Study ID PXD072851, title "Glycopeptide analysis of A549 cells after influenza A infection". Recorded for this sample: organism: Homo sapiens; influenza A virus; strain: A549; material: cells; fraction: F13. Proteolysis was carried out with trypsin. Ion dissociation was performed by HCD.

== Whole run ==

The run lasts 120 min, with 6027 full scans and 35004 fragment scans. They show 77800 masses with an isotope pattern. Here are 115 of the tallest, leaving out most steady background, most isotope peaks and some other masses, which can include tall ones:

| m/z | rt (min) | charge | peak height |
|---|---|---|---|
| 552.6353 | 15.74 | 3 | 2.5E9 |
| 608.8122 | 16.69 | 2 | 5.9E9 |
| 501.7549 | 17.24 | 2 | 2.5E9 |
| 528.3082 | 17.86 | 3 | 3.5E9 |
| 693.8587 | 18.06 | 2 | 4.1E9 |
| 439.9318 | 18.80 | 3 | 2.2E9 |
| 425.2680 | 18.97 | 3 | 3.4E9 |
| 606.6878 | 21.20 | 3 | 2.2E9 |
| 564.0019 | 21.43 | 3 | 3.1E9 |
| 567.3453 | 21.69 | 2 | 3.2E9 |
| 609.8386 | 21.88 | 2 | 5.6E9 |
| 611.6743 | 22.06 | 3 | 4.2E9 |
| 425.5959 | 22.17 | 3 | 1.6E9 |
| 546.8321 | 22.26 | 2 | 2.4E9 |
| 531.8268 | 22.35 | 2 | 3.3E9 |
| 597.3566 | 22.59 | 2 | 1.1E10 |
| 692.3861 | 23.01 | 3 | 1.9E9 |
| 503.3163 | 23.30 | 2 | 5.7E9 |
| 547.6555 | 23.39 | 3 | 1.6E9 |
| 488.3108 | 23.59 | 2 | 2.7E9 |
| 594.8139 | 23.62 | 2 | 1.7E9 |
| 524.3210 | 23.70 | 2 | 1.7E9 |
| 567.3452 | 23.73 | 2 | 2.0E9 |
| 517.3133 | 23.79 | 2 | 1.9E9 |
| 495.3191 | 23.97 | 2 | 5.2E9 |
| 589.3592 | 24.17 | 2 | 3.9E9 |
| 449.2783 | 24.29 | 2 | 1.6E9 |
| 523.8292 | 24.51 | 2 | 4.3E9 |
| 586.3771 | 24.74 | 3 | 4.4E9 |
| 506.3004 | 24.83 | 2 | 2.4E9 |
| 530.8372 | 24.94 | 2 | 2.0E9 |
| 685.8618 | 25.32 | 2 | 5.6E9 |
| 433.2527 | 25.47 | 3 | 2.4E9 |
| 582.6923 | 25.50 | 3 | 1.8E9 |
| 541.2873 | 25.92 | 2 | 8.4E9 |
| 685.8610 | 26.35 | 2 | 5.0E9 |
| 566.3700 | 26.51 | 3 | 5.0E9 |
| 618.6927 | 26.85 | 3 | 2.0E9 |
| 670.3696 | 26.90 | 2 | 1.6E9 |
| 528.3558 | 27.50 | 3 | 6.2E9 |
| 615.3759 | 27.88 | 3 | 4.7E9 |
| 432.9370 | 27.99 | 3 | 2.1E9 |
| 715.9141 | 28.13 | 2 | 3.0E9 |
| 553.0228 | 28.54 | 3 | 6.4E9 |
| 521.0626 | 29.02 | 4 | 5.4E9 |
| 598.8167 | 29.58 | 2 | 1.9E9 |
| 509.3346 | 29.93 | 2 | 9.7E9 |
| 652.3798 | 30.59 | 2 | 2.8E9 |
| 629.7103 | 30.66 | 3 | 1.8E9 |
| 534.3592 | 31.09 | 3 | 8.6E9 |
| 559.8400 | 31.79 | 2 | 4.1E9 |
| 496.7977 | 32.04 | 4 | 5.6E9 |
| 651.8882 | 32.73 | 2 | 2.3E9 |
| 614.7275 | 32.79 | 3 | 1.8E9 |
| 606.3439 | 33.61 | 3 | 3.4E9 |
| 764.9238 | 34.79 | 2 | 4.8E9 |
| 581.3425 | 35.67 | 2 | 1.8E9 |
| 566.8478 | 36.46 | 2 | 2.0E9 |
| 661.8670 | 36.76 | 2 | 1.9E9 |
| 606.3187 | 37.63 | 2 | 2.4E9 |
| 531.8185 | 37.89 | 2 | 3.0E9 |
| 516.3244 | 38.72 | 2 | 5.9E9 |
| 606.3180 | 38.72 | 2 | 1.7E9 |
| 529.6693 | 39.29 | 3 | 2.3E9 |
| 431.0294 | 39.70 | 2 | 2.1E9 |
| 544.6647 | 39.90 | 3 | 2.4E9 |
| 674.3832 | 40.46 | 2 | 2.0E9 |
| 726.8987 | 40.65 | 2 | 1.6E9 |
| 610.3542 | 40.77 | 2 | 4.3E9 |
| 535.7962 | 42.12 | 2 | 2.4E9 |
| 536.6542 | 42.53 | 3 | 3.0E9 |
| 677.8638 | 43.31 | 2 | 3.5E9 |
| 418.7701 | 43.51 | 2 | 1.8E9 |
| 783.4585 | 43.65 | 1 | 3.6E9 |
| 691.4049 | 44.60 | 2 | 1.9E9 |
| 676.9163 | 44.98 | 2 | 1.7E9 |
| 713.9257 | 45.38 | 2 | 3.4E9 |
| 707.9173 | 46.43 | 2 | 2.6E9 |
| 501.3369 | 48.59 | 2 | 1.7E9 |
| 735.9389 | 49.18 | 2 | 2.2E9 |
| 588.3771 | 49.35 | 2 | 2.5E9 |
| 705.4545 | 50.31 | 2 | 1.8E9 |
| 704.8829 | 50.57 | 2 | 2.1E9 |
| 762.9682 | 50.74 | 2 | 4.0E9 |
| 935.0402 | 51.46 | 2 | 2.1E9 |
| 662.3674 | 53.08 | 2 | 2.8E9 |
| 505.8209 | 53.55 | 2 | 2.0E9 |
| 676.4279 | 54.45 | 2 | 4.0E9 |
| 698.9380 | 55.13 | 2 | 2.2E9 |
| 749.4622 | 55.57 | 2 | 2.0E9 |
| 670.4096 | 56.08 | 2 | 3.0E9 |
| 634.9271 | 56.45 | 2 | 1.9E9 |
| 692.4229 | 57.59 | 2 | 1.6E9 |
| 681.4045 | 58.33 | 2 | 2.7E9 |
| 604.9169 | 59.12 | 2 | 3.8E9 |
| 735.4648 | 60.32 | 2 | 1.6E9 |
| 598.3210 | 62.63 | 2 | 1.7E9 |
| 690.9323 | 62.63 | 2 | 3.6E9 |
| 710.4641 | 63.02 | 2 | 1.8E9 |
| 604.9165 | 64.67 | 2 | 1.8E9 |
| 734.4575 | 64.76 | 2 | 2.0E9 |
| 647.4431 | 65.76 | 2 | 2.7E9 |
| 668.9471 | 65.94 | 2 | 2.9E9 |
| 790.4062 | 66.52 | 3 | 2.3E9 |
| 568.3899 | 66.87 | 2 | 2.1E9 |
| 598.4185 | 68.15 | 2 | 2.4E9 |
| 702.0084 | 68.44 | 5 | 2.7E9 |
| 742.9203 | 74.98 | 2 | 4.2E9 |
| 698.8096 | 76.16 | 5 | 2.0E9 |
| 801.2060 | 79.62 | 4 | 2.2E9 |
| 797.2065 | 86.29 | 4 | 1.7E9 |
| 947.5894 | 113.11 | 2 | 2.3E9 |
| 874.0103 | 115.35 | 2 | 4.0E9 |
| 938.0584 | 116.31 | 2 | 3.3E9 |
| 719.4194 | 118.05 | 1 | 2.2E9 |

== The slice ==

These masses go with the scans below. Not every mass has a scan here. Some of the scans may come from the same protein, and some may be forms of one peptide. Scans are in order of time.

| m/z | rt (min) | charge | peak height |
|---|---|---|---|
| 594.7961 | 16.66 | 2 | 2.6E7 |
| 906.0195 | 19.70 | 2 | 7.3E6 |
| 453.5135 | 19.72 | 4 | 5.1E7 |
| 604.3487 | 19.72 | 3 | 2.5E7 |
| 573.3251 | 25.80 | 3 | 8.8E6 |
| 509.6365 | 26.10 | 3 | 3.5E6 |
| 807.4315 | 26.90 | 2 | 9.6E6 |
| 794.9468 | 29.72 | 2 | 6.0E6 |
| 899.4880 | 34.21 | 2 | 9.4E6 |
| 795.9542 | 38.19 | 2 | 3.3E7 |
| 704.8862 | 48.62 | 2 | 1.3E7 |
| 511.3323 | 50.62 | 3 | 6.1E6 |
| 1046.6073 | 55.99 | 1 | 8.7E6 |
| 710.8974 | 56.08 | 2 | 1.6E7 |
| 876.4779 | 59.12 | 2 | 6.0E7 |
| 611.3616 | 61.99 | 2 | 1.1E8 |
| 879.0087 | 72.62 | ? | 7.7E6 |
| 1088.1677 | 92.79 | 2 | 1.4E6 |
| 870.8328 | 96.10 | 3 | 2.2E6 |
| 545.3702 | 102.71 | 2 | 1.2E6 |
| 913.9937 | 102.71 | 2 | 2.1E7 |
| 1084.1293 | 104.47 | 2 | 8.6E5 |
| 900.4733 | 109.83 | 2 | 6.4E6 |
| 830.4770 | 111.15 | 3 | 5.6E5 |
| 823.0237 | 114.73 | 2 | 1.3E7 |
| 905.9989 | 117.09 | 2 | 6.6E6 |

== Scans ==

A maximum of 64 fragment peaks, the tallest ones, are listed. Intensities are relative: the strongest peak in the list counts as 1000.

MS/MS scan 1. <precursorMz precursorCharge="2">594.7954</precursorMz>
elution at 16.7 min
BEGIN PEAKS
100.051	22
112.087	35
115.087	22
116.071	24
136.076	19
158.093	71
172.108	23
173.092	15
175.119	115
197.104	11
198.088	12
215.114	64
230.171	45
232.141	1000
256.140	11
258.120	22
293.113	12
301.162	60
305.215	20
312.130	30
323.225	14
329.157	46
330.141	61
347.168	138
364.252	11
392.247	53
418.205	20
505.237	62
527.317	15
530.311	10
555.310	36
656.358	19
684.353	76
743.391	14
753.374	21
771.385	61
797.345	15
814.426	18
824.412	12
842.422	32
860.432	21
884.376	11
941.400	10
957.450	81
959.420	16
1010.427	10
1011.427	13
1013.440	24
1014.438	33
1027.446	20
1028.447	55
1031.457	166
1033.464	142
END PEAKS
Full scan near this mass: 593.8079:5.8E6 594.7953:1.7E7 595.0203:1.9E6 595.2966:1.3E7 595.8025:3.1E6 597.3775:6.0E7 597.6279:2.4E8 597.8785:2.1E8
Call: [TMTpro]-SYESAN[Deamidated]GR (prob. 99%)
From: Putative RNA-binding protein Luc7-like 2 (LUC7L2, Q9Y383)
Peaks accounted for:
* 112.087 = imm. R-NH3
* 136.076 = imm. Y
* 158.093 = y1-NH3
* 175.119 = y1
* 215.114 = y2-NH3
* 232.141 = y2
* 293.113 = int(YE)
* 305.215 = cleaved tag
* 329.157 = y3-H2O
* 330.141 = y3-NH3
* 347.168 = y3
* 364.252 = a1
* 392.247 = b1
* 418.205 = y4
* 505.237 = y5
* 527.317 = a2
* 555.310 = b2
* 656.358 = a3
* 684.353 = b3
* 743.391 = a4
* 753.374 = b4-H2O
* 771.385 = b4
* 797.345 = y7
* 814.426 = a5
* 824.412 = b5-H2O
* 842.422 = b5
* 957.450 = b6

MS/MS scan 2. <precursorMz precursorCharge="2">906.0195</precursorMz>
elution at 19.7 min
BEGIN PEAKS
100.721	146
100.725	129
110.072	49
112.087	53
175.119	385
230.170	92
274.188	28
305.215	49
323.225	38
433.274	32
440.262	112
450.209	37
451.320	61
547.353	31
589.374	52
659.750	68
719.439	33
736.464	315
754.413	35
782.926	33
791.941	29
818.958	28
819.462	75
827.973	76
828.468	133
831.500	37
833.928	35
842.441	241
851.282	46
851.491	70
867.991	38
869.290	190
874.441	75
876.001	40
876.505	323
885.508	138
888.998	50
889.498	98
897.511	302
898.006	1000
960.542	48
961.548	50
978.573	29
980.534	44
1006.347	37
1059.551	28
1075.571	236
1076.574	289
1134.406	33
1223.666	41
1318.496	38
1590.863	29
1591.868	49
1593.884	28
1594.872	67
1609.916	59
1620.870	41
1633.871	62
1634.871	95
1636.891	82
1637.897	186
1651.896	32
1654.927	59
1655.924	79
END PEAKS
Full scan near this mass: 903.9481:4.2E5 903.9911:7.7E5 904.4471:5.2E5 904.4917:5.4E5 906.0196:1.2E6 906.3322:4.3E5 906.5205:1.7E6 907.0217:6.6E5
Call: [TMTpro]-QRLEEDK[TMTpro]ER (prob. 99%)
From: Ensconsin (MAP7, Q14244)
Peaks accounted for:
* 112.087 = imm. R-NH3
* 175.119 = y1
* 305.215 = cleaved tag
* 433.274 = b1
* 589.374 = b2
* 719.439 = y3-NH3
* 736.464 = y3
* 818.958 = b8++
* 831.500 = b4
* 851.491 = y4
* 897.511 = parent-NH3++
* 960.542 = b5
* 961.548 = b5 iso1
* 980.534 = y5
* 1075.571 = b6
* 1076.574 = b6 iso1

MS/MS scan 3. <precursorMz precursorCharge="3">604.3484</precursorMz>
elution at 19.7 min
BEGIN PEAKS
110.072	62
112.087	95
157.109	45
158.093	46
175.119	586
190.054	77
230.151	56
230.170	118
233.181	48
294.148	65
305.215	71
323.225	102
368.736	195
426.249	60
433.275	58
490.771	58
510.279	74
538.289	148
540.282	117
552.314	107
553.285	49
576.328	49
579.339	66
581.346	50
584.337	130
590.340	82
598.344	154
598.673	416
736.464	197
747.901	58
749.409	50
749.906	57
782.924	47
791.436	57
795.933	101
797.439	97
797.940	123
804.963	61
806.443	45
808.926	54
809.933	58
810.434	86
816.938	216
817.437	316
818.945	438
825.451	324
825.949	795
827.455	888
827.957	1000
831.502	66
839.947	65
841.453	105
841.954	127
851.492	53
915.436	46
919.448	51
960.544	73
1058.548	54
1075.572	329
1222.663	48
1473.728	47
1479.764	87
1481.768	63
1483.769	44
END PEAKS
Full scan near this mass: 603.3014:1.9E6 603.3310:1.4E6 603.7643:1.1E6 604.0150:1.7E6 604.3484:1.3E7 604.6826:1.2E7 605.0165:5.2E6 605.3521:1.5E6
Same neutral mass as scan 2, in a different charge state and at about the same time. Shared peaks include scan 2's b1, b4, b5, b6, y1, y3 and y4.
Call: [TMTpro]-QRLEEDK[TMTpro]ER (prob. 99%)
From: Ensconsin (MAP7, Q14244)
Peaks accounted for:
* 112.087 = imm. R-NH3
* 157.109 = y1-H2O
* 158.093 = y1-NH3
* 175.119 = y1
* 305.215 = cleaved tag
* 368.736 = y3++
* 426.249 = y4++
* 433.275 = b1
* 490.771 = y5++
* 538.289 = b6++
* 598.344 = parent-H2O+++
* 598.673 = parent-NH3+++
* 736.464 = y3
* 831.502 = b4
* 851.492 = y4
* 960.544 = b5
* 1058.548 = b6-NH3
* 1075.572 = b6
* 1222.663 = y7

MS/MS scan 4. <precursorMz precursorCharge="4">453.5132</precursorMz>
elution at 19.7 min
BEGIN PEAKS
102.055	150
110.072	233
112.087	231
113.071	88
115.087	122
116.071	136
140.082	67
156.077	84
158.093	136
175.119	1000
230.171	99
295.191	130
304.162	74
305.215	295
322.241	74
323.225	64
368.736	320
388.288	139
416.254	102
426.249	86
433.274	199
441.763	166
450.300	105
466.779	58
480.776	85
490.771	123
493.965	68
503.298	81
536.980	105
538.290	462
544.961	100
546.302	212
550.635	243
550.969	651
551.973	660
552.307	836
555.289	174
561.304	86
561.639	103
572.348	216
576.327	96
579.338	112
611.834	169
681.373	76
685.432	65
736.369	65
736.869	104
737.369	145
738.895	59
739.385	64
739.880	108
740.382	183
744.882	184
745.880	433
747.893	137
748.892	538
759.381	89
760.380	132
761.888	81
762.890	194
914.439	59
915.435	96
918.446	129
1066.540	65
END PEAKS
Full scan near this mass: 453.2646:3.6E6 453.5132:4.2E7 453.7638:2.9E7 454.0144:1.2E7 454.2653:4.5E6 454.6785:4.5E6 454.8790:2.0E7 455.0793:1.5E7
Same neutral mass as scan 3, at another charge and at about the same time. Shared peaks include that scan's b1, b6++, y1, y3++, y4++ and y5++.
Call: [TMTpro]-QRLEEDK[TMTpro]ER (prob. 99%)
From: Ensconsin (MAP7, Q14244)
Peaks accounted for:
* 102.055 = imm. E
* 112.087 = imm. R-NH3
* 158.093 = y1-NH3
* 175.119 = y1
* 295.191 = b2++
* 304.162 = y2
* 305.215 = cleaved tag
* 368.736 = y3++
* 416.254 = b4++
* 426.249 = y4++
* 433.274 = b1
* 480.776 = b5++
* 490.771 = y5++
* 503.298 = b7+++
* 538.290 = b6++
* 555.289 = y6++
* 572.348 = b2-NH3
* 611.834 = y7++
* 681.373 = y8-NH3++
* 685.432 = b3-NH3

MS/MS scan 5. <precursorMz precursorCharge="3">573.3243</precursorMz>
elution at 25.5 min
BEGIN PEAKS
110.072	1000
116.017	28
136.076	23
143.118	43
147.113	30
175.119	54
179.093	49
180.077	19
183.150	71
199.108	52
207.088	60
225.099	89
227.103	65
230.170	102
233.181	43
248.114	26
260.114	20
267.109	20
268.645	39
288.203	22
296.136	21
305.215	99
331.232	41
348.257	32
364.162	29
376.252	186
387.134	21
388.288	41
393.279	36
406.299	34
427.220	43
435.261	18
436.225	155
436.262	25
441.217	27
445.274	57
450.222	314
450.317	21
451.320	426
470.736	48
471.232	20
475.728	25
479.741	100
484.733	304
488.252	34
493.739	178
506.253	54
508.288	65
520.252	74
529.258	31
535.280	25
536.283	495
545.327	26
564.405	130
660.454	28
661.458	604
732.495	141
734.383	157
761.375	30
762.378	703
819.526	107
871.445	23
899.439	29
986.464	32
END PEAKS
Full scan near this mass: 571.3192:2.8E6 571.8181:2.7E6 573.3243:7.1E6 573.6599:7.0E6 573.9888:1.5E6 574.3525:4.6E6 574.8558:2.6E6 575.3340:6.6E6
Call: [TMTpro]-AC[Carbamidomethyl]PEHSAPIK[TMTpro] (prob. 99%)
From: Sialin (SLC17A5, Q9NRA2)
Peaks accounted for:
* 110.072 = imm. H
* 199.108 = int(PE-CO)
* 207.088 = int(HS-H2O)
* 225.099 = int(HS)
* 227.103 = int(PE)
* 267.109 = int(EH)
* 296.136 = int(HSA)
* 305.215 = cleaved tag
* 331.232 = y3++
* 348.257 = a1
* 364.162 = int(PEH)
* 376.252 = b1
* 387.134 = int(C[Carbamidomethyl]PE)
* 441.217 = b5-H2O++
* 450.222 = b5++
* 451.320 = y1
* 484.733 = b6-H2O++
* 493.739 = b6++
* 508.288 = a2
* 520.252 = b7-H2O++
* 529.258 = b7++
* 536.283 = b2
* 564.405 = y2
* 661.458 = y3
* 732.495 = y4
* 734.383 = a4
* 762.378 = b4
* 819.526 = y5
* 871.445 = a5
* 899.439 = b5
* 986.464 = b6

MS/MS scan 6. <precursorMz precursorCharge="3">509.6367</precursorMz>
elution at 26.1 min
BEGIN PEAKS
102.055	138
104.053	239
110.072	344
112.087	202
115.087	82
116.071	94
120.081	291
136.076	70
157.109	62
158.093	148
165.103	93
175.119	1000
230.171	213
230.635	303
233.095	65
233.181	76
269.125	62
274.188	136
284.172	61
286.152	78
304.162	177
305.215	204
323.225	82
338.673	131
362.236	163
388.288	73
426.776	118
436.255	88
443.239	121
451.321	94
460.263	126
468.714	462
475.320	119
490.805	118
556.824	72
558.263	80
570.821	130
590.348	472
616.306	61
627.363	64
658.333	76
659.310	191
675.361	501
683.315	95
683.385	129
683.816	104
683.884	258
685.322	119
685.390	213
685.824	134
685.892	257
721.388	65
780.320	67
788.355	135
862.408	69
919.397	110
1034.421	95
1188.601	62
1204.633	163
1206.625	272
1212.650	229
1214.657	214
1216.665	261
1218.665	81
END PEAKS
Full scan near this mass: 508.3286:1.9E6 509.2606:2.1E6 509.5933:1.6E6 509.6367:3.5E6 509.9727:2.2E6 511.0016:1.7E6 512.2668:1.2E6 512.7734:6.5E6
Call: [TMTpro]-K[TMTpro]DQC[Carbamidomethyl]LVR (prob. 99%)
From: AT-rich interactive domain-containing protein 4A (ARID4A, P29374)
Peaks accounted for:
* 112.087 = imm. R-NH3
* 157.109 = y1-H2O
* 158.093 = y1-NH3
* 175.119 = y1
* 274.188 = y2
* 305.215 = cleaved tag
* 426.776 = b2++
* 490.805 = b3++
* 570.821 = b4++
* 627.363 = b5++
* 658.333 = y5-NH3
* 675.361 = y5

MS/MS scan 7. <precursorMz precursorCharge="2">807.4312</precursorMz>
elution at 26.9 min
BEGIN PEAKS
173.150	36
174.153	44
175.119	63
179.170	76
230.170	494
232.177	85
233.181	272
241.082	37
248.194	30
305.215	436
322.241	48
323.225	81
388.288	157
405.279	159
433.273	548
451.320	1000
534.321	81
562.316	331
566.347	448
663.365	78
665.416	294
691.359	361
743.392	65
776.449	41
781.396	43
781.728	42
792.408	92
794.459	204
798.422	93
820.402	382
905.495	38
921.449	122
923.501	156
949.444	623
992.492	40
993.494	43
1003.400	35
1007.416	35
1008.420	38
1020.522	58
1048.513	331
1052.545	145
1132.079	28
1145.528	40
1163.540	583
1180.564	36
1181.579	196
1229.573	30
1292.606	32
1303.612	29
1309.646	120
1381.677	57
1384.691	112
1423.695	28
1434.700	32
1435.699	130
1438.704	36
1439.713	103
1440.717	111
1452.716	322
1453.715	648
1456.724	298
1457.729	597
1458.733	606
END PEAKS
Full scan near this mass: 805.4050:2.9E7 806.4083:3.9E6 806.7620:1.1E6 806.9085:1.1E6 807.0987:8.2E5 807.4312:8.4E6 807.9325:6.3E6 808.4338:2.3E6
Call: [TMTpro]-QEEEEVDK[TMTpro] (prob. 99%)
From: G protein pathway suppressor 2 (GPS2, Q13227)
Peaks accounted for:
* 305.215 = cleaved tag
* 405.279 = a1
* 433.273 = b1
* 451.320 = y1
* 534.321 = a2
* 562.316 = b2
* 566.347 = y2
* 663.365 = a3
* 665.416 = y3
* 691.359 = b3
* 776.449 = y4-H2O
* 792.408 = a4
* 794.459 = y4
* 798.422 = parent-H2O++
* 820.402 = b4
* 905.495 = y5-H2O
* 921.449 = a5
* 923.501 = y5
* 949.444 = b5
* 1020.522 = a6
* 1048.513 = b6
* 1052.545 = y6
* 1145.528 = b7-H2O
* 1163.540 = b7
* 1181.579 = y7

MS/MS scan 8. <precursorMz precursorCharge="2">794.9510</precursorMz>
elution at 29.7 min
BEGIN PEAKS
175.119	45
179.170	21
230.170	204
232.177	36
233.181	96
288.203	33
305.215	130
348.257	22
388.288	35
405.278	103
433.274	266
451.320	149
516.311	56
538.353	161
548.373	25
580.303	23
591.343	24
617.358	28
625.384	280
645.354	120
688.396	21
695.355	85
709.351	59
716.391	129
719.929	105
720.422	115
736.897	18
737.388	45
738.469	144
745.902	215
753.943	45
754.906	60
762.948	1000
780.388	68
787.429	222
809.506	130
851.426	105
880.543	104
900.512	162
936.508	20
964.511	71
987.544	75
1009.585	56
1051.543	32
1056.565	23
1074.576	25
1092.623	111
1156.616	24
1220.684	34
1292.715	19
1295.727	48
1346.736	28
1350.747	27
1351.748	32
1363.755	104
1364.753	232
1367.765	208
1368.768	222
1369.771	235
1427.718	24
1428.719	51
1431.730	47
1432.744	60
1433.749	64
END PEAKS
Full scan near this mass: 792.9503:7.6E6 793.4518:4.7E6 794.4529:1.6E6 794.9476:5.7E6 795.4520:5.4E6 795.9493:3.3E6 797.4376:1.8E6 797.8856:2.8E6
Call: [TMTpro]-QM[Oxidation]EAALSSK[TMTpro] (prob. 99%)
From: Mitochondrial peptide methionine sulfoxide reductase (MSRA, Q9UJ68)
Peaks accounted for:
* 305.215 = cleaved tag
* 405.278 = a1
* 433.274 = b1
* 451.320 = y1
* 516.311 = b2-CH4SO
* 538.353 = y2
* 580.303 = b2
* 625.384 = y3
* 645.354 = b3-CH4SO
* 709.351 = b3
* 716.391 = b4-CH4SO
* 738.469 = y4
* 762.948 = parent-CH4SO++
* 780.388 = b4
* 787.429 = b5-CH4SO
* 809.506 = y5
* 851.426 = b5
* 880.543 = y6
* 900.512 = b6-CH4SO
* 964.511 = b6
* 987.544 = b7-CH4SO
* 1009.585 = y7
* 1051.543 = b7
* 1074.576 = b8-CH4SO
* 1092.623 = y8-CH4SO
* 1156.616 = y8

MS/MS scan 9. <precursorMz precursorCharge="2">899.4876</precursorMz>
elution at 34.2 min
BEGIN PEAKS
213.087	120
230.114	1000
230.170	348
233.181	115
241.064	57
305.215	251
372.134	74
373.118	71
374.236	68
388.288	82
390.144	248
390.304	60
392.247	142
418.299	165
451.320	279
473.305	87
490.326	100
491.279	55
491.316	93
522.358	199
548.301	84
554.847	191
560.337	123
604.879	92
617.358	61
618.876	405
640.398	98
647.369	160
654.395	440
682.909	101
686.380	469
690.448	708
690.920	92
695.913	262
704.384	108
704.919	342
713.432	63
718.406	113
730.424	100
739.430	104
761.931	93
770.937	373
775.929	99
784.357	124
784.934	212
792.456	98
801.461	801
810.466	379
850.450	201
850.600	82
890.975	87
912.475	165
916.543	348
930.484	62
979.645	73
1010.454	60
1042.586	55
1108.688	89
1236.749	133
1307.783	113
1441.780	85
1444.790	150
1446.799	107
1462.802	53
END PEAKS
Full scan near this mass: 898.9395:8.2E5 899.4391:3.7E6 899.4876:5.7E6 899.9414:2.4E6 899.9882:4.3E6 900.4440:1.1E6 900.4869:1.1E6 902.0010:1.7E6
Call: [TMTpro]-LK[TMTpro]EEQATC[Carbamidomethyl]PN (prob. 99%)
From: Zinc finger TRAF-type-containing protein 1 (ZFTRAF1, P0DTL6)
Peaks accounted for:
* 213.087 = y2-NH3
* 230.114 = y2
* 305.215 = cleaved tag
* 372.134 = y3-H2O
* 373.118 = y3-NH3
* 390.144 = y3
* 390.304 = a1
* 418.299 = b1
* 618.876 = b5++
* 654.395 = b6++
* 695.913 = b7-H2O++
* 704.919 = b7++
* 775.929 = b8-H2O++
* 784.934 = b8++
* 850.600 = b2
* 890.975 = parent-NH3++
* 979.645 = b3
* 1108.688 = b4
* 1236.749 = b5
* 1307.783 = b6

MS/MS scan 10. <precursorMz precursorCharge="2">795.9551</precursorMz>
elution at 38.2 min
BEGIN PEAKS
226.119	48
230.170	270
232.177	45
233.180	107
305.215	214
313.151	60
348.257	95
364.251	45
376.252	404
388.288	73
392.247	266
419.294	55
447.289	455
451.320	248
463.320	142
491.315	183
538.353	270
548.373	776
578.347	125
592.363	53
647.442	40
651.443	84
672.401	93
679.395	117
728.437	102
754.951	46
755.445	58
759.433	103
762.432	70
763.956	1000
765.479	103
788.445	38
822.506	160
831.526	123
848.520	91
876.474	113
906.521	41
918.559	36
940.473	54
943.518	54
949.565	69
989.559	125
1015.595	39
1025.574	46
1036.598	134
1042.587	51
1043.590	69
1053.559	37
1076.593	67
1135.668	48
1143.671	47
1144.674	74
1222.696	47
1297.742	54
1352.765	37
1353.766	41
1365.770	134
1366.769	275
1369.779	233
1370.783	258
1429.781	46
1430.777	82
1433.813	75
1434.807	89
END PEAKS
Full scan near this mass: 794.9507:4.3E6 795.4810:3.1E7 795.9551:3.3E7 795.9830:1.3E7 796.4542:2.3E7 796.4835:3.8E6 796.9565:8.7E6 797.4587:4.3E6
Call: [TMTpro]-SVSTM[Oxidation]NLSK[TMTpro] (prob. 99%)
From: Ensconsin (MAP7, Q14244)
Peaks accounted for:
* 305.215 = cleaved tag
* 364.251 = a1
* 392.247 = b1
* 451.320 = y1
* 463.320 = a2
* 491.315 = b2
* 538.353 = y2
* 578.347 = b3
* 651.443 = y3
* 679.395 = b4
* 762.432 = b5-CH4SO
* 763.956 = parent-CH4SO++
* 765.479 = y4
* 848.520 = y5-CH4SO
* 876.474 = b6-CH4SO
* 940.473 = b6
* 949.565 = y6-CH4SO
* 989.559 = b7-CH4SO
* 1036.598 = y7-CH4SO
* 1053.559 = b7
* 1076.593 = b8-CH4SO
* 1135.668 = y8-CH4SO
Further peaks fit a co-eluting peptide: [TMTpro]-AAPQSPSVPK[TMTpro], charge 2, m/z 795.48; its peaks: b2 447.289, y2 548.373, y3 647.442, b4 672.401, b5 759.433, y5 831.526, y6 918.559, b7 943.518, b8 1042.587, y8 1143.671

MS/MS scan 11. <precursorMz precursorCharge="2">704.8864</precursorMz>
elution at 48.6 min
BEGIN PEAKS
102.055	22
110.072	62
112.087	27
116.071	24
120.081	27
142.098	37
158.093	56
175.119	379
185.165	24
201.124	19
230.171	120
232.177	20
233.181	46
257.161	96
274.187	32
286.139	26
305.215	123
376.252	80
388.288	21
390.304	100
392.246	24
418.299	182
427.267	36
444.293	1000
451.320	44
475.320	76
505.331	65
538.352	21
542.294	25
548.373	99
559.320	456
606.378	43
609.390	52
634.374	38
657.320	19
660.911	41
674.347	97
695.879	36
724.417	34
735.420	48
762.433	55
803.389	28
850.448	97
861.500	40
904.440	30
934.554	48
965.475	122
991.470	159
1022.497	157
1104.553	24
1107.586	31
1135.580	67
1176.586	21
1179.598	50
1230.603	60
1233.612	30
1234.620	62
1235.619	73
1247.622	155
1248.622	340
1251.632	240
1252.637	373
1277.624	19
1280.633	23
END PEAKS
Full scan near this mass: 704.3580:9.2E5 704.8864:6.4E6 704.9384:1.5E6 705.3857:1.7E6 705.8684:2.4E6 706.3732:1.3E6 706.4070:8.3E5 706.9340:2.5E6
Call: [TMTpro]-ISTEDDGLVR (prob. 99%)
From: Putative E3 ubiquitin-protein ligase UBR7 (UBR7, Q8N806)
Peaks accounted for:
* 102.055 = imm. E
* 112.087 = imm. R-NH3
* 158.093 = y1-NH3
* 175.119 = y1
* 257.161 = y2-NH3
* 274.187 = y2
* 286.139 = int(DGL)
* 305.215 = cleaved tag
* 390.304 = a1
* 418.299 = b1
* 427.267 = y4-NH3
* 444.293 = y4
* 505.331 = b2
* 542.294 = y5-NH3
* 559.320 = y5
* 606.378 = b3
* 657.320 = y6-NH3
* 674.347 = y6
* 695.879 = parent-H2O++
* 735.420 = b4
* 803.389 = y7
* 850.448 = b5
* 904.440 = y8
* 965.475 = b6
* 991.470 = y9
* 1022.497 = b7
* 1107.586 = a8
* 1135.580 = b8

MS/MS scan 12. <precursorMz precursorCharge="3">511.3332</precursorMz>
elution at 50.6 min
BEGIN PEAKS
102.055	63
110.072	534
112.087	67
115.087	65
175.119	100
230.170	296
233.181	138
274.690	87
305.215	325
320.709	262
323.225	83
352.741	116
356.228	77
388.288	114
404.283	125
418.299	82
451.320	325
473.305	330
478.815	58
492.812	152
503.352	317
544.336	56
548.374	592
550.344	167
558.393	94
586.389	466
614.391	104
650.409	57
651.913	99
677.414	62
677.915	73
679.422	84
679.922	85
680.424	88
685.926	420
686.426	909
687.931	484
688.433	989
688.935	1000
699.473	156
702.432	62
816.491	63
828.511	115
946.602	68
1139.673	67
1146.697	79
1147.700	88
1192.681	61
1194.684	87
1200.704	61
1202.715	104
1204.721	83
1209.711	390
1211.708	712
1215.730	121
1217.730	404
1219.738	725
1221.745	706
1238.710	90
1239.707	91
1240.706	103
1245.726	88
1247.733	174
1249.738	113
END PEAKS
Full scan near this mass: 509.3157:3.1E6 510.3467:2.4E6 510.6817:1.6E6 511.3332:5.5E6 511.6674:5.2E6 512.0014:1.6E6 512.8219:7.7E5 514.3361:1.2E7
Call: [TMTpro]-PALLERPK[TMTpro] (prob. 99%)
From: G protein pathway suppressor 2 (GPS2, Q13227)
Peaks accounted for:
* 102.055 = imm. E
* 112.087 = imm. R-NH3
* 274.690 = y2++
* 305.215 = cleaved tag
* 352.741 = y3++
* 451.320 = y1
* 473.305 = b2
* 492.812 = b6++
* 548.374 = y2
* 558.393 = a3
* 586.389 = b3
* 699.473 = b4
* 816.491 = y4-NH3
* 828.511 = b5
* 946.602 = y5

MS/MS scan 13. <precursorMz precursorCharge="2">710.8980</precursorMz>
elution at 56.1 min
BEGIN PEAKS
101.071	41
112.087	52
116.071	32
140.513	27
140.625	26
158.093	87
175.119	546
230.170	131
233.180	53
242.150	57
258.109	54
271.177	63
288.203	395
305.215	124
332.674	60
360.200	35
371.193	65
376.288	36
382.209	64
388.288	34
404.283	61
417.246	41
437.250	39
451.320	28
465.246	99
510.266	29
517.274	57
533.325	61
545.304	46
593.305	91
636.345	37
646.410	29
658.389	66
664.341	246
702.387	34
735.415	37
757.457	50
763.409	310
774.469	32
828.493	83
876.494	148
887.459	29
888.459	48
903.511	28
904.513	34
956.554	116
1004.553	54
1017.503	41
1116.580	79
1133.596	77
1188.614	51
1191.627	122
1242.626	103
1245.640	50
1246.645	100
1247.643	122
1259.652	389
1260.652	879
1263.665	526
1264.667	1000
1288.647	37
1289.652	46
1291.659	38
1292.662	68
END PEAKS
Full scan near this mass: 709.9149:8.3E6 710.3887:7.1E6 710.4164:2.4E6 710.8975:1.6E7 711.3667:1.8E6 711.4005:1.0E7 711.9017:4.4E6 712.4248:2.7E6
Call: [TMTpro]-C[Carbamidomethyl]QAVIQELR (prob. 99%)
From: Cx9C motif-containing protein 4 (CMC4, P56277)
Peaks accounted for:
* 101.071 = imm. Q
* 112.087 = imm. R-NH3
* 158.093 = y1-NH3
* 175.119 = y1
* 271.177 = y2-NH3
* 288.203 = y2
* 305.215 = cleaved tag
* 371.193 = int(IQE)
* 417.246 = y3
* 437.250 = a1
* 465.246 = b1
* 545.304 = y4
* 593.305 = b2
* 636.345 = a3
* 658.389 = y5
* 664.341 = b3
* 702.387 = parent-NH3++
* 735.415 = a4
* 757.457 = y6
* 763.409 = b4
* 828.493 = y7
* 876.494 = b5
* 956.554 = y8
* 1004.553 = b6
* 1133.596 = b7

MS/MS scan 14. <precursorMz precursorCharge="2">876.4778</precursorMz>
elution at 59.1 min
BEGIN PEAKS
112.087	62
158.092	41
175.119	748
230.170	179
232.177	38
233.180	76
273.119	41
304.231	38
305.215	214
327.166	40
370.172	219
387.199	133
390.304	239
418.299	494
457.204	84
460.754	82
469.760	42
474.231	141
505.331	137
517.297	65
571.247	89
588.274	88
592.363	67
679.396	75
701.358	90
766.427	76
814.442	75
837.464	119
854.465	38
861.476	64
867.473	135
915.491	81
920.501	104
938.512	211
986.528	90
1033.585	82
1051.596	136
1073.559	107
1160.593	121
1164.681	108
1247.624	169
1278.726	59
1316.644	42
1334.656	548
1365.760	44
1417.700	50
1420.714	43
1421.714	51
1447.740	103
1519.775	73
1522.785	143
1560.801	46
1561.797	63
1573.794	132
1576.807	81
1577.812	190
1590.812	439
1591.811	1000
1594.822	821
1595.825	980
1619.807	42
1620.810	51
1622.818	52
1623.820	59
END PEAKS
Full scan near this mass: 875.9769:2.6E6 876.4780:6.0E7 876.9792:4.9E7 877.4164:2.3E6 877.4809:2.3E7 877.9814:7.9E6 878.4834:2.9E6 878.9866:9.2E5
Call: [TMTpro]-LSSSSATLLNSPDR (prob. 99%)
From: Ensconsin (MAP7, Q14244)
Peaks accounted for:
* 112.087 = imm. R-NH3
* 158.092 = y1-NH3
* 175.119 = y1
* 273.119 = y2-NH3
* 305.215 = cleaved tag
* 370.172 = y3-NH3
* 387.199 = y3
* 390.304 = a1
* 418.299 = b1
* 457.204 = y4-NH3
* 474.231 = y4
* 505.331 = b2
* 571.247 = y5-NH3
* 588.274 = y5
* 592.363 = b3
* 679.396 = b4
* 701.358 = y6
* 766.427 = b5
* 814.442 = y7
* 837.464 = b6
* 867.473 = parent-H2O++
* 915.491 = y8
* 920.501 = b7-H2O
* 938.512 = b7
* 986.528 = y9
* 1033.585 = b8-H2O
* 1051.596 = b8
* 1073.559 = y10
* 1160.593 = y11
* 1164.681 = b9
* 1247.624 = y12
* 1278.726 = b10
* 1316.644 = y13-H2O
* 1334.656 = y13
* 1365.760 = b11
* 1560.801 = b13-NH3
* 1561.797 = b13-NH3 iso1

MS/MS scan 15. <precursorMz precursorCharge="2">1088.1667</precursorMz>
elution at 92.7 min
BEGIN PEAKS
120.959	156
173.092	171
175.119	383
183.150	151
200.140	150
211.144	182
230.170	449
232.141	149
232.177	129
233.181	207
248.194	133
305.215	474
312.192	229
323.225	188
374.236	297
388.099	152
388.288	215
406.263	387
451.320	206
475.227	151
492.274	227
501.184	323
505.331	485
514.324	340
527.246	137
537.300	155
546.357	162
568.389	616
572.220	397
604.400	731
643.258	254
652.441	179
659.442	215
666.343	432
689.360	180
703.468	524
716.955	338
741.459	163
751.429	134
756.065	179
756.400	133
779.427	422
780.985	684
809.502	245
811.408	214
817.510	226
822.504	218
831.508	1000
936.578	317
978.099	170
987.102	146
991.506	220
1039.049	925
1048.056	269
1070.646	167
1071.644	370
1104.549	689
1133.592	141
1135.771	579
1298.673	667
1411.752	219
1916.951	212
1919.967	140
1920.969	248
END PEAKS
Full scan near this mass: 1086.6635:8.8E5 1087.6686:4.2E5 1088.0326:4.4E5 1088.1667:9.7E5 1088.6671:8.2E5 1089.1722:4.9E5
Call: no reliable match

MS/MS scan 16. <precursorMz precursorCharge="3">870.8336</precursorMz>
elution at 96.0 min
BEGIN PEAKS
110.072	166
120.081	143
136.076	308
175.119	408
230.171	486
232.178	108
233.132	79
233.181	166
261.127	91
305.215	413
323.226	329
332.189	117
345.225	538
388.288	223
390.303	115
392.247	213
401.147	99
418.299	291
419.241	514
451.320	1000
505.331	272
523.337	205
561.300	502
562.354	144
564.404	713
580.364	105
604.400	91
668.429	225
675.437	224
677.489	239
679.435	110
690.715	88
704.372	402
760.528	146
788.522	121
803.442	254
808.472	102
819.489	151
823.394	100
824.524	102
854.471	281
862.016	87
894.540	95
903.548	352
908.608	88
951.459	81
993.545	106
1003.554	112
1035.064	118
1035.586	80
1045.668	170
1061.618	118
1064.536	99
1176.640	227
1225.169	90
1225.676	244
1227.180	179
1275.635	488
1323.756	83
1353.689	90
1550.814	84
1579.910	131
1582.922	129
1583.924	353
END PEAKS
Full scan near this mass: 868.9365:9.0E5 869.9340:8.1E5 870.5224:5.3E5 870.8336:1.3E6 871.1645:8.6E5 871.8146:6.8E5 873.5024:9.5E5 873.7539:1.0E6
Call: [TMTpro]-SLGLIDK[TMTpro]PNLQFDTDAVR (prob. 99%)
From: Polyphosphoinositide phosphatase (FIG4, Q92562)
Peaks accounted for:
* 120.081 = imm. F
* 175.119 = y1
* 305.215 = cleaved tag
* 345.225 = y3
* 392.247 = b1
* 505.331 = b2
* 561.300 = y5
* 562.354 = b3
* 668.429 = b7++
* 675.437 = b4
* 760.528 = a5
* 788.522 = b5
* 823.394 = y7
* 854.471 = y12++
* 894.540 = b11++
* 903.548 = b6
* 951.459 = y8
* 1064.536 = y9
* 1275.635 = y11

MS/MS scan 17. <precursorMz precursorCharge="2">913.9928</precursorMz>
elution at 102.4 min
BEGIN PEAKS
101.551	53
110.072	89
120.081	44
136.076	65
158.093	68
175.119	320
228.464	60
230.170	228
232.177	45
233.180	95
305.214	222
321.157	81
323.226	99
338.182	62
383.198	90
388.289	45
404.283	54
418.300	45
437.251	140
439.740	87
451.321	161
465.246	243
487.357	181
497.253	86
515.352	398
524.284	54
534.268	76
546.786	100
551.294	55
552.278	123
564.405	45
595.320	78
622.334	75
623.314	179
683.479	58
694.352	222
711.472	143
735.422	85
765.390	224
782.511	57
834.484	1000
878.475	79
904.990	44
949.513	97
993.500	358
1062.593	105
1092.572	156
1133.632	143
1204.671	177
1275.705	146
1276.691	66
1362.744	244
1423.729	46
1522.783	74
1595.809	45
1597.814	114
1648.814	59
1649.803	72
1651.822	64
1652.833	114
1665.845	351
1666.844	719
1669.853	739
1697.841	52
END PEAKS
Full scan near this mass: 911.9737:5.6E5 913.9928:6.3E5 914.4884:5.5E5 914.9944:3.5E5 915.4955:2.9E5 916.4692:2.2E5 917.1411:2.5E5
Call: [TMTpro]-C[Carbamidomethyl]SAAALDVLANVYR (prob. 99%)
From: Transportin-1 (TNPO1, Q92973)
Peaks accounted for:
* 136.076 = imm. Y
* 158.093 = y1-NH3
* 175.119 = y1
* 305.214 = cleaved tag
* 321.157 = y2-NH3
* 338.182 = y2
* 437.251 = y3
* 465.246 = b1
* 524.284 = a2
* 534.268 = b2-H2O
* 551.294 = y4
* 552.278 = b2
* 595.320 = a3
* 622.334 = y5
* 623.314 = b3
* 694.352 = b4
* 735.422 = y6
* 765.390 = b5
* 834.484 = y7
* 878.475 = b6
* 904.990 = parent-H2O++
* 949.513 = y8
* 993.500 = b7
* 1062.593 = y9
* 1092.572 = b8
* 1133.632 = y10
* 1204.671 = y11
* 1275.705 = y12
* 1276.691 = b10
* 1362.744 = y13

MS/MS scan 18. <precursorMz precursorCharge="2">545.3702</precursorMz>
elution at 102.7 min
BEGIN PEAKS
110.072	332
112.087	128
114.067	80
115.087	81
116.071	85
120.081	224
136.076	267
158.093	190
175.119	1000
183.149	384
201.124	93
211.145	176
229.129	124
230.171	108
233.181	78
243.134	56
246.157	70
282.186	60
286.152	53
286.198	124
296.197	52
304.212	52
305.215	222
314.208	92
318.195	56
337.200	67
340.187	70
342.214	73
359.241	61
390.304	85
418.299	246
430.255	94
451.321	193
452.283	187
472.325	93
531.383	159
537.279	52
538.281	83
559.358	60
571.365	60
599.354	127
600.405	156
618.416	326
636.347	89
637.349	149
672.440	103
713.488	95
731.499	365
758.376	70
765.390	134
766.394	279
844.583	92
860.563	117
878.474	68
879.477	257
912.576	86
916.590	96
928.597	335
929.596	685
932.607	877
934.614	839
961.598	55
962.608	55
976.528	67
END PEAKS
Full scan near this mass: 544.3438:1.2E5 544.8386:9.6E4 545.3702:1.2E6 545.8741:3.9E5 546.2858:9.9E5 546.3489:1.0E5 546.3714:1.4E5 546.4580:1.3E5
Call: [TMTpro]-LISLLAR (prob. 99%)
From: Nischarin (NISCH, Q9Y2I1)
Peaks accounted for:
* 112.087 = imm. R-NH3
* 158.093 = y1-NH3
* 175.119 = y1
* 229.129 = y2-NH3
* 246.157 = y2
* 296.197 = int(ISL-H2O)
* 305.215 = cleaved tag
* 314.208 = int(ISL)
* 342.214 = y3-NH3
* 359.241 = y3
* 390.304 = a1
* 418.299 = b1
* 472.325 = y4
* 531.383 = b2
* 559.358 = y5
* 600.405 = b3-H2O
* 618.416 = b3
* 672.440 = y6
* 713.488 = b4-H2O
* 731.499 = b4
* 844.583 = b5

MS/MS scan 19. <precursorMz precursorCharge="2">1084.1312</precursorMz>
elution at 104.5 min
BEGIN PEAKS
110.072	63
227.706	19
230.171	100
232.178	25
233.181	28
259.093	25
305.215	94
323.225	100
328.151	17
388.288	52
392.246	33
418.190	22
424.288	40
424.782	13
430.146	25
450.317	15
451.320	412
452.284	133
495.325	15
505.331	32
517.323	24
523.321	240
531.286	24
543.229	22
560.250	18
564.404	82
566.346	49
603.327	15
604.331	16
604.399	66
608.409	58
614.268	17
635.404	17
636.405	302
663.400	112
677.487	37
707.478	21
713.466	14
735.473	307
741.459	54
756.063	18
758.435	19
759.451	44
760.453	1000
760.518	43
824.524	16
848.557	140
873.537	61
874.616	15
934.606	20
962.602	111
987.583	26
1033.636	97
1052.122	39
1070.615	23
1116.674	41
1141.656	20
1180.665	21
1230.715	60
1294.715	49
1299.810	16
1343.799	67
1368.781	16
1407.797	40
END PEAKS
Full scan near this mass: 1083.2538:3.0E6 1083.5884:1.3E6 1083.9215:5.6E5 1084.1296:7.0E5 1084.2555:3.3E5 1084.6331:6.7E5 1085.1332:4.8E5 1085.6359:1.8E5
Call: [TMTpro]-FAIVLNAM[Oxidation]NLPPDK[TMTpro] (prob. 99%)
From: Formin-like protein 2 (FMNL2, Q96PY5)
Peaks accounted for:
* 305.215 = cleaved tag
* 424.288 = a1
* 451.320 = y1
* 452.284 = b1
* 495.325 = a2
* 523.321 = b2
* 566.346 = y2
* 603.327 = y8++
* 608.409 = a3
* 636.405 = b3
* 663.400 = y3
* 707.478 = a4
* 735.473 = b4
* 760.453 = y4
* 848.557 = b5
* 873.537 = y5
* 934.606 = a6
* 962.602 = b6
* 987.583 = y6
* 1033.636 = b7
* 1052.122 = parent-CH4SO++
* 1070.615 = y7-CH4SO
* 1116.674 = b8-CH4SO
* 1141.656 = y8-CH4SO
* 1180.665 = b8
* 1230.715 = b9-CH4SO
* 1294.715 = b9
* 1343.799 = b10-CH4SO
* 1368.781 = y10-CH4SO
* 1407.797 = b10

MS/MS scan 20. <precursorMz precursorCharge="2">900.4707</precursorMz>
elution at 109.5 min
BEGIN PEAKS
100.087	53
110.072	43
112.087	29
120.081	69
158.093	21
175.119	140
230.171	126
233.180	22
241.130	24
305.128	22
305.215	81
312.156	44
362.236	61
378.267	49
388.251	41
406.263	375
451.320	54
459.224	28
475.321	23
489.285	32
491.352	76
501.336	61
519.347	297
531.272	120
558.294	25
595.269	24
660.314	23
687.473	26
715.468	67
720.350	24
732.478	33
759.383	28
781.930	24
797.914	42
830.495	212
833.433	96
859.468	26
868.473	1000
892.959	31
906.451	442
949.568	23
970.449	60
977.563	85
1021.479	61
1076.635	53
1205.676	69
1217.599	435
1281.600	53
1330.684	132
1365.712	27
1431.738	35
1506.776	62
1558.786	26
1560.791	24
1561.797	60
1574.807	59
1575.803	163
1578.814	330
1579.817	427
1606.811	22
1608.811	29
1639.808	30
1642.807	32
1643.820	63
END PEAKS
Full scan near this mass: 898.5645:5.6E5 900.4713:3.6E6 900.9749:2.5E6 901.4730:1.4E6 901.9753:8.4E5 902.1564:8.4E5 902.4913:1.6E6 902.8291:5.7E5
Call: [TMTpro]-TLPVDFVEC[Carbamidomethyl]LM[Oxidation]R (prob. 99%)
From: Formin-like protein 2 (FMNL2, Q96PY5) (or a close relative)
Peaks accounted for:
* 112.087 = imm. R-NH3
* 120.081 = imm. F
* 158.093 = y1-NH3
* 175.119 = y1
* 305.128 = y2-NH3
* 305.215 = cleaved tag
* 312.156 = int(PVD)
* 378.267 = a1
* 406.263 = b1
* 459.224 = int(PVDF)
* 491.352 = a2
* 501.336 = b2-H2O
* 519.347 = b2
* 531.272 = y4-CH4SO
* 558.294 = int(PVDFV)
* 595.269 = y4
* 660.314 = y5-CH4SO
* 687.473 = a4
* 715.468 = b4
* 759.383 = y6-CH4SO
* 830.495 = b5
* 868.473 = parent-CH4SO++
* 906.451 = y7-CH4SO
* 949.568 = a6
* 970.449 = y7
* 977.563 = b6
* 1021.479 = y8-CH4SO
* 1076.635 = b7
* 1205.676 = b8
* 1217.599 = y10-CH4SO
* 1281.600 = y10
* 1330.684 = y11-CH4SO
* 1365.712 = b9

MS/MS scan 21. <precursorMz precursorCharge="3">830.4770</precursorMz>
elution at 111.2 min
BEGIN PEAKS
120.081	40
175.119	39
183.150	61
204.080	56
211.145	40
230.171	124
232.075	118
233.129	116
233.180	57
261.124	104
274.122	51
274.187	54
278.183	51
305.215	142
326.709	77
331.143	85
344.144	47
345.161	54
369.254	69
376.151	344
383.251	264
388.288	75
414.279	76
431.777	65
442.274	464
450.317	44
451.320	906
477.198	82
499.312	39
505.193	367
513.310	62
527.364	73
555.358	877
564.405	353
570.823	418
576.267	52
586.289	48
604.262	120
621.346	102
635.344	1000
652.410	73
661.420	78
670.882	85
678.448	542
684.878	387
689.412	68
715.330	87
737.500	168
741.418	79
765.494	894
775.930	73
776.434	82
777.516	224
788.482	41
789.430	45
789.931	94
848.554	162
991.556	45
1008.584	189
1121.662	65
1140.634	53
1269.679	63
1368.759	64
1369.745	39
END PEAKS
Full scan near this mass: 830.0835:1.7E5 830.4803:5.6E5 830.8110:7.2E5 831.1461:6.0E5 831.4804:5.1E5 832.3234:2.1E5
Call: [TMTpro]-HLPLPYDEVIC[Carbamidomethyl]AVNLK[TMTpro] (prob. 99%)
From: Polyphosphoinositide phosphatase (FIG4, Q92562)
Peaks accounted for:
* 183.150 = int(LP-CO)
* 204.080 = int(C[Carbamidomethyl]A-CO)
* 211.145 = int(LP)
* 232.075 = int(C[Carbamidomethyl]A)
* 233.129 = int(PY-CO)
* 261.124 = int(PY)
* 274.122 = int(IC[Carbamidomethyl])
* 278.183 = b2++
* 305.215 = cleaved tag
* 326.709 = b3++
* 331.143 = int(C[Carbamidomethyl]AV)
* 344.144 = int(DEV)
* 345.161 = int(IC[Carbamidomethyl]A)
* 376.151 = int(PYD)
* 383.251 = b4++
* 414.279 = a1
* 431.777 = b5++
* 442.274 = b1
* 451.320 = y1
* 505.193 = int(PYDE)
* 513.310 = b6++
* 527.364 = a2
* 555.358 = b2
* 564.405 = y2
* 570.823 = b7++
* 586.289 = int(PLPYD)
* 604.262 = int(PYDEV)
* 635.344 = b8++
* 652.410 = b3
* 661.420 = y3-NH3
* 678.448 = y3
* 684.878 = b9++
* 715.330 = int(PLPYDE)
* 737.500 = a4
* 741.418 = b10++
* 765.494 = b4
* 777.516 = y4
* 848.554 = y5
* 991.556 = y6-NH3
* 1008.584 = y6
* 1121.662 = y7
* 1140.634 = b7
* 1269.679 = b8
* 1368.759 = b9

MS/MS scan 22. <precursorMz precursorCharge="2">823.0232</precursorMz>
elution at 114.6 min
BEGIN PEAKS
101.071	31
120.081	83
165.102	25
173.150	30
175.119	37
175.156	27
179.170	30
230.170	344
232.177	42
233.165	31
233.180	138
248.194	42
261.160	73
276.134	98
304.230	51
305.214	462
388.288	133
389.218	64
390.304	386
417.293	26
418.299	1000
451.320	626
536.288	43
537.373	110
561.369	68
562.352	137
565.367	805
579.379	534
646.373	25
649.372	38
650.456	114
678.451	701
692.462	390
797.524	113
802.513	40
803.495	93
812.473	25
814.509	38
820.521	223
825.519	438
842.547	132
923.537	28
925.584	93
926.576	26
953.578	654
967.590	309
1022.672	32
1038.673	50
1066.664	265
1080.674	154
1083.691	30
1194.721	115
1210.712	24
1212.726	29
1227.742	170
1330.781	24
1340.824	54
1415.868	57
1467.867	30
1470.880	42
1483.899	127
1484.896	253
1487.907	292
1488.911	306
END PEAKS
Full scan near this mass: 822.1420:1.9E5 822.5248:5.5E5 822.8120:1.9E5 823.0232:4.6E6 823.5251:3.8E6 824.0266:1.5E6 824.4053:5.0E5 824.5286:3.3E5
Call: [TMTpro]-LFLFQIQK[TMTpro] (prob. 99%)
From: Zinc finger TRAF-type-containing protein 1 (ZFTRAF1, P0DTL6)
Peaks accounted for:
* 101.071 = imm. Q
* 120.081 = imm. F
* 233.165 = int(FL-CO)
* 261.160 = int(FL)
* 276.134 = int(FQ)
* 305.214 = cleaved tag
* 389.218 = int(LFQ)
* 390.304 = a1
* 418.299 = b1
* 451.320 = y1
* 536.288 = int(FLFQ)
* 537.373 = a2
* 561.369 = y2-H2O
* 562.352 = y2-NH3
* 565.367 = b2
* 579.379 = y2
* 650.456 = a3
* 678.451 = b3
* 692.462 = y3
* 797.524 = a4
* 802.513 = y4-H2O
* 803.495 = y4-NH3
* 814.509 = parent-NH3++
* 820.521 = y4
* 825.519 = b4
* 925.584 = a5
* 953.578 = b5
* 967.590 = y5
* 1038.673 = a6
* 1066.664 = b6
* 1080.674 = y6
* 1194.721 = b7
* 1210.712 = y7-NH3
* 1227.742 = y7

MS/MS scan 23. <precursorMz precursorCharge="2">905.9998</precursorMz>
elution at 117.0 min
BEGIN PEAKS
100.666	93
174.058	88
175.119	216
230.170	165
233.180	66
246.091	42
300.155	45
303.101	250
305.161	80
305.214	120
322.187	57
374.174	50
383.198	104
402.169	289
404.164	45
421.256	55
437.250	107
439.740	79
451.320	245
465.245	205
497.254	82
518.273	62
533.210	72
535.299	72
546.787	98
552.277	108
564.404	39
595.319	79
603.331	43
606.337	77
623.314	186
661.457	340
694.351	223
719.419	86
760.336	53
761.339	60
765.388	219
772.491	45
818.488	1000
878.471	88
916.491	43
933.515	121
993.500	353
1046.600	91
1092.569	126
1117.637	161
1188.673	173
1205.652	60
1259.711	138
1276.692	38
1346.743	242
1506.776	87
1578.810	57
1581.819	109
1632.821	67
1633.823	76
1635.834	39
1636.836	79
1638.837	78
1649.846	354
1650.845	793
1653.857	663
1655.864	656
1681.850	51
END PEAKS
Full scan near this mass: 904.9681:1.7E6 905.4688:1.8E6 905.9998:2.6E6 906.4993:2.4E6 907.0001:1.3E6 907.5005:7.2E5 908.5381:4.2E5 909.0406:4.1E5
Call: [TMTpro]-C[Carbamidomethyl]SAAALDVLANVFR (prob. 99%)
From: Transportin-2 (TNPO2, O14787)
Peaks accounted for:
* 175.119 = y1
* 300.155 = int(ALD)
* 305.161 = y2-NH3
* 305.214 = cleaved tag
* 322.187 = y2
* 421.256 = y3
* 437.250 = a1
* 465.245 = b1
* 518.273 = y4-NH3
* 535.299 = y4
* 552.277 = b2
* 595.319 = a3
* 606.337 = y5
* 623.314 = b3
* 694.351 = b4
* 719.419 = y6
* 765.388 = b5
* 818.488 = y7
* 878.471 = b6
* 916.491 = y8-NH3
* 933.515 = y8
* 993.500 = b7
* 1046.600 = y9
* 1092.569 = b8
* 1117.637 = y10
* 1188.673 = y11
* 1205.652 = b9
* 1259.711 = y12
* 1276.692 = b10
* 1346.743 = y13

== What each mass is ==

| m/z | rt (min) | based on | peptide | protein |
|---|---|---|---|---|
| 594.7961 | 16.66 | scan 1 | [TMTpro]-SYESAN[Deamidated]GR | LUC7L2 |
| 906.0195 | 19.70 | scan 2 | [TMTpro]-QRLEEDK[TMTpro]ER | MAP7 |
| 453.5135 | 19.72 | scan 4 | [TMTpro]-QRLEEDK[TMTpro]ER | MAP7 |
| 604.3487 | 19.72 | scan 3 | [TMTpro]-QRLEEDK[TMTpro]ER | MAP7 |
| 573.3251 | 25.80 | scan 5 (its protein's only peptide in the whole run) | [TMTpro]-AC[Carbamidomethyl]PEHSAPIK[TMTpro] | SLC17A5 (rests on one peptide) |
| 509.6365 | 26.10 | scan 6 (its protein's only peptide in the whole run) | [TMTpro]-K[TMTpro]DQC[Carbamidomethyl]LVR | ARID4A (rests on one peptide) |
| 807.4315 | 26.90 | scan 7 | [TMTpro]-QEEEEVDK[TMTpro] | GPS2 |
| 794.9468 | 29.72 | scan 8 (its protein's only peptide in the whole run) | [TMTpro]-QM[Oxidation]EAALSSK[TMTpro] | MSRA (rests on one peptide) |
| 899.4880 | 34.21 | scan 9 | [TMTpro]-LK[TMTpro]EEQATC[Carbamidomethyl]PN | ZFTRAF1 |
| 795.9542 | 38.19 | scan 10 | [TMTpro]-SVSTM[Oxidation]NLSK[TMTpro] | MAP7 |
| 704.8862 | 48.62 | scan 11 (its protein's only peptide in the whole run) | [TMTpro]-ISTEDDGLVR | UBR7 (rests on one peptide) |
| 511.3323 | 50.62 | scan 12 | [TMTpro]-PALLERPK[TMTpro] | GPS2 |
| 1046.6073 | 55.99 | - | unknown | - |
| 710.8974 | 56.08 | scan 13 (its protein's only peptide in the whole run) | [TMTpro]-C[Carbamidomethyl]QAVIQELR | CMC4 (rests on one peptide) |
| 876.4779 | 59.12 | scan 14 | [TMTpro]-LSSSSATLLNSPDR | MAP7 |
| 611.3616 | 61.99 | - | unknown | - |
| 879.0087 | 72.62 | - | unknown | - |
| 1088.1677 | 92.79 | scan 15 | unknown | - |
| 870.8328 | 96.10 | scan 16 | [TMTpro]-SLGLIDK[TMTpro]PNLQFDTDAVR | FIG4 |
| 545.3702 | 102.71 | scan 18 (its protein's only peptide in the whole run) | [TMTpro]-LISLLAR | NISCH (rests on one peptide) |
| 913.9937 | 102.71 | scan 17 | [TMTpro]-C[Carbamidomethyl]SAAALDVLANVYR | TNPO1 |
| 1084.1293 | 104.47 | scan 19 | [TMTpro]-FAIVLNAM[Oxidation]NLPPDK[TMTpro] | FMNL2 |
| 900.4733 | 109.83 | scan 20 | [TMTpro]-TLPVDFVEC[Carbamidomethyl]LM[Oxidation]R | FMNL2 (or a close relative) |
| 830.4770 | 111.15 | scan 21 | [TMTpro]-HLPLPYDEVIC[Carbamidomethyl]AVNLK[TMTpro] | FIG4 |
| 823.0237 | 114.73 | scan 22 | [TMTpro]-LFLFQIQK[TMTpro] | ZFTRAF1 |
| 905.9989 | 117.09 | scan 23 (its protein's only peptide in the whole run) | [TMTpro]-C[Carbamidomethyl]SAAALDVLANVFR | TNPO2 (rests on one peptide) |

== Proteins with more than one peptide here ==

- Scans 2, 3, 4, 10 and 14: 3 peptides of Ensconsin (MAP7, Q14244). These scans cover residues 130-138, 181-189 and 199-212 of its 749 residues.
- Scans 7 and 12: 2 peptides of G protein pathway suppressor 2 (GPS2, Q13227). These scans cover residues 2-9 and 31-38 of its 327 residues.
- Scans 9 and 22: 2 peptides of Zinc finger TRAF-type-containing protein 1 (ZFTRAF1, P0DTL6). These scans cover residues 145-154 and 397-404 of its 404 residues.
- Scans 16 and 21: 2 peptides of Polyphosphoinositide phosphatase (FIG4, Q92562). These scans cover residues 511-528 and 642-657 of its 907 residues.
- Scans 19 and 20: 2 peptides of Formin-like protein 2 (FMNL2, Q96PY5). These scans cover residues 35-48 and 727-738 of its 1086 residues. 1 of the peptides could also come from a close relative.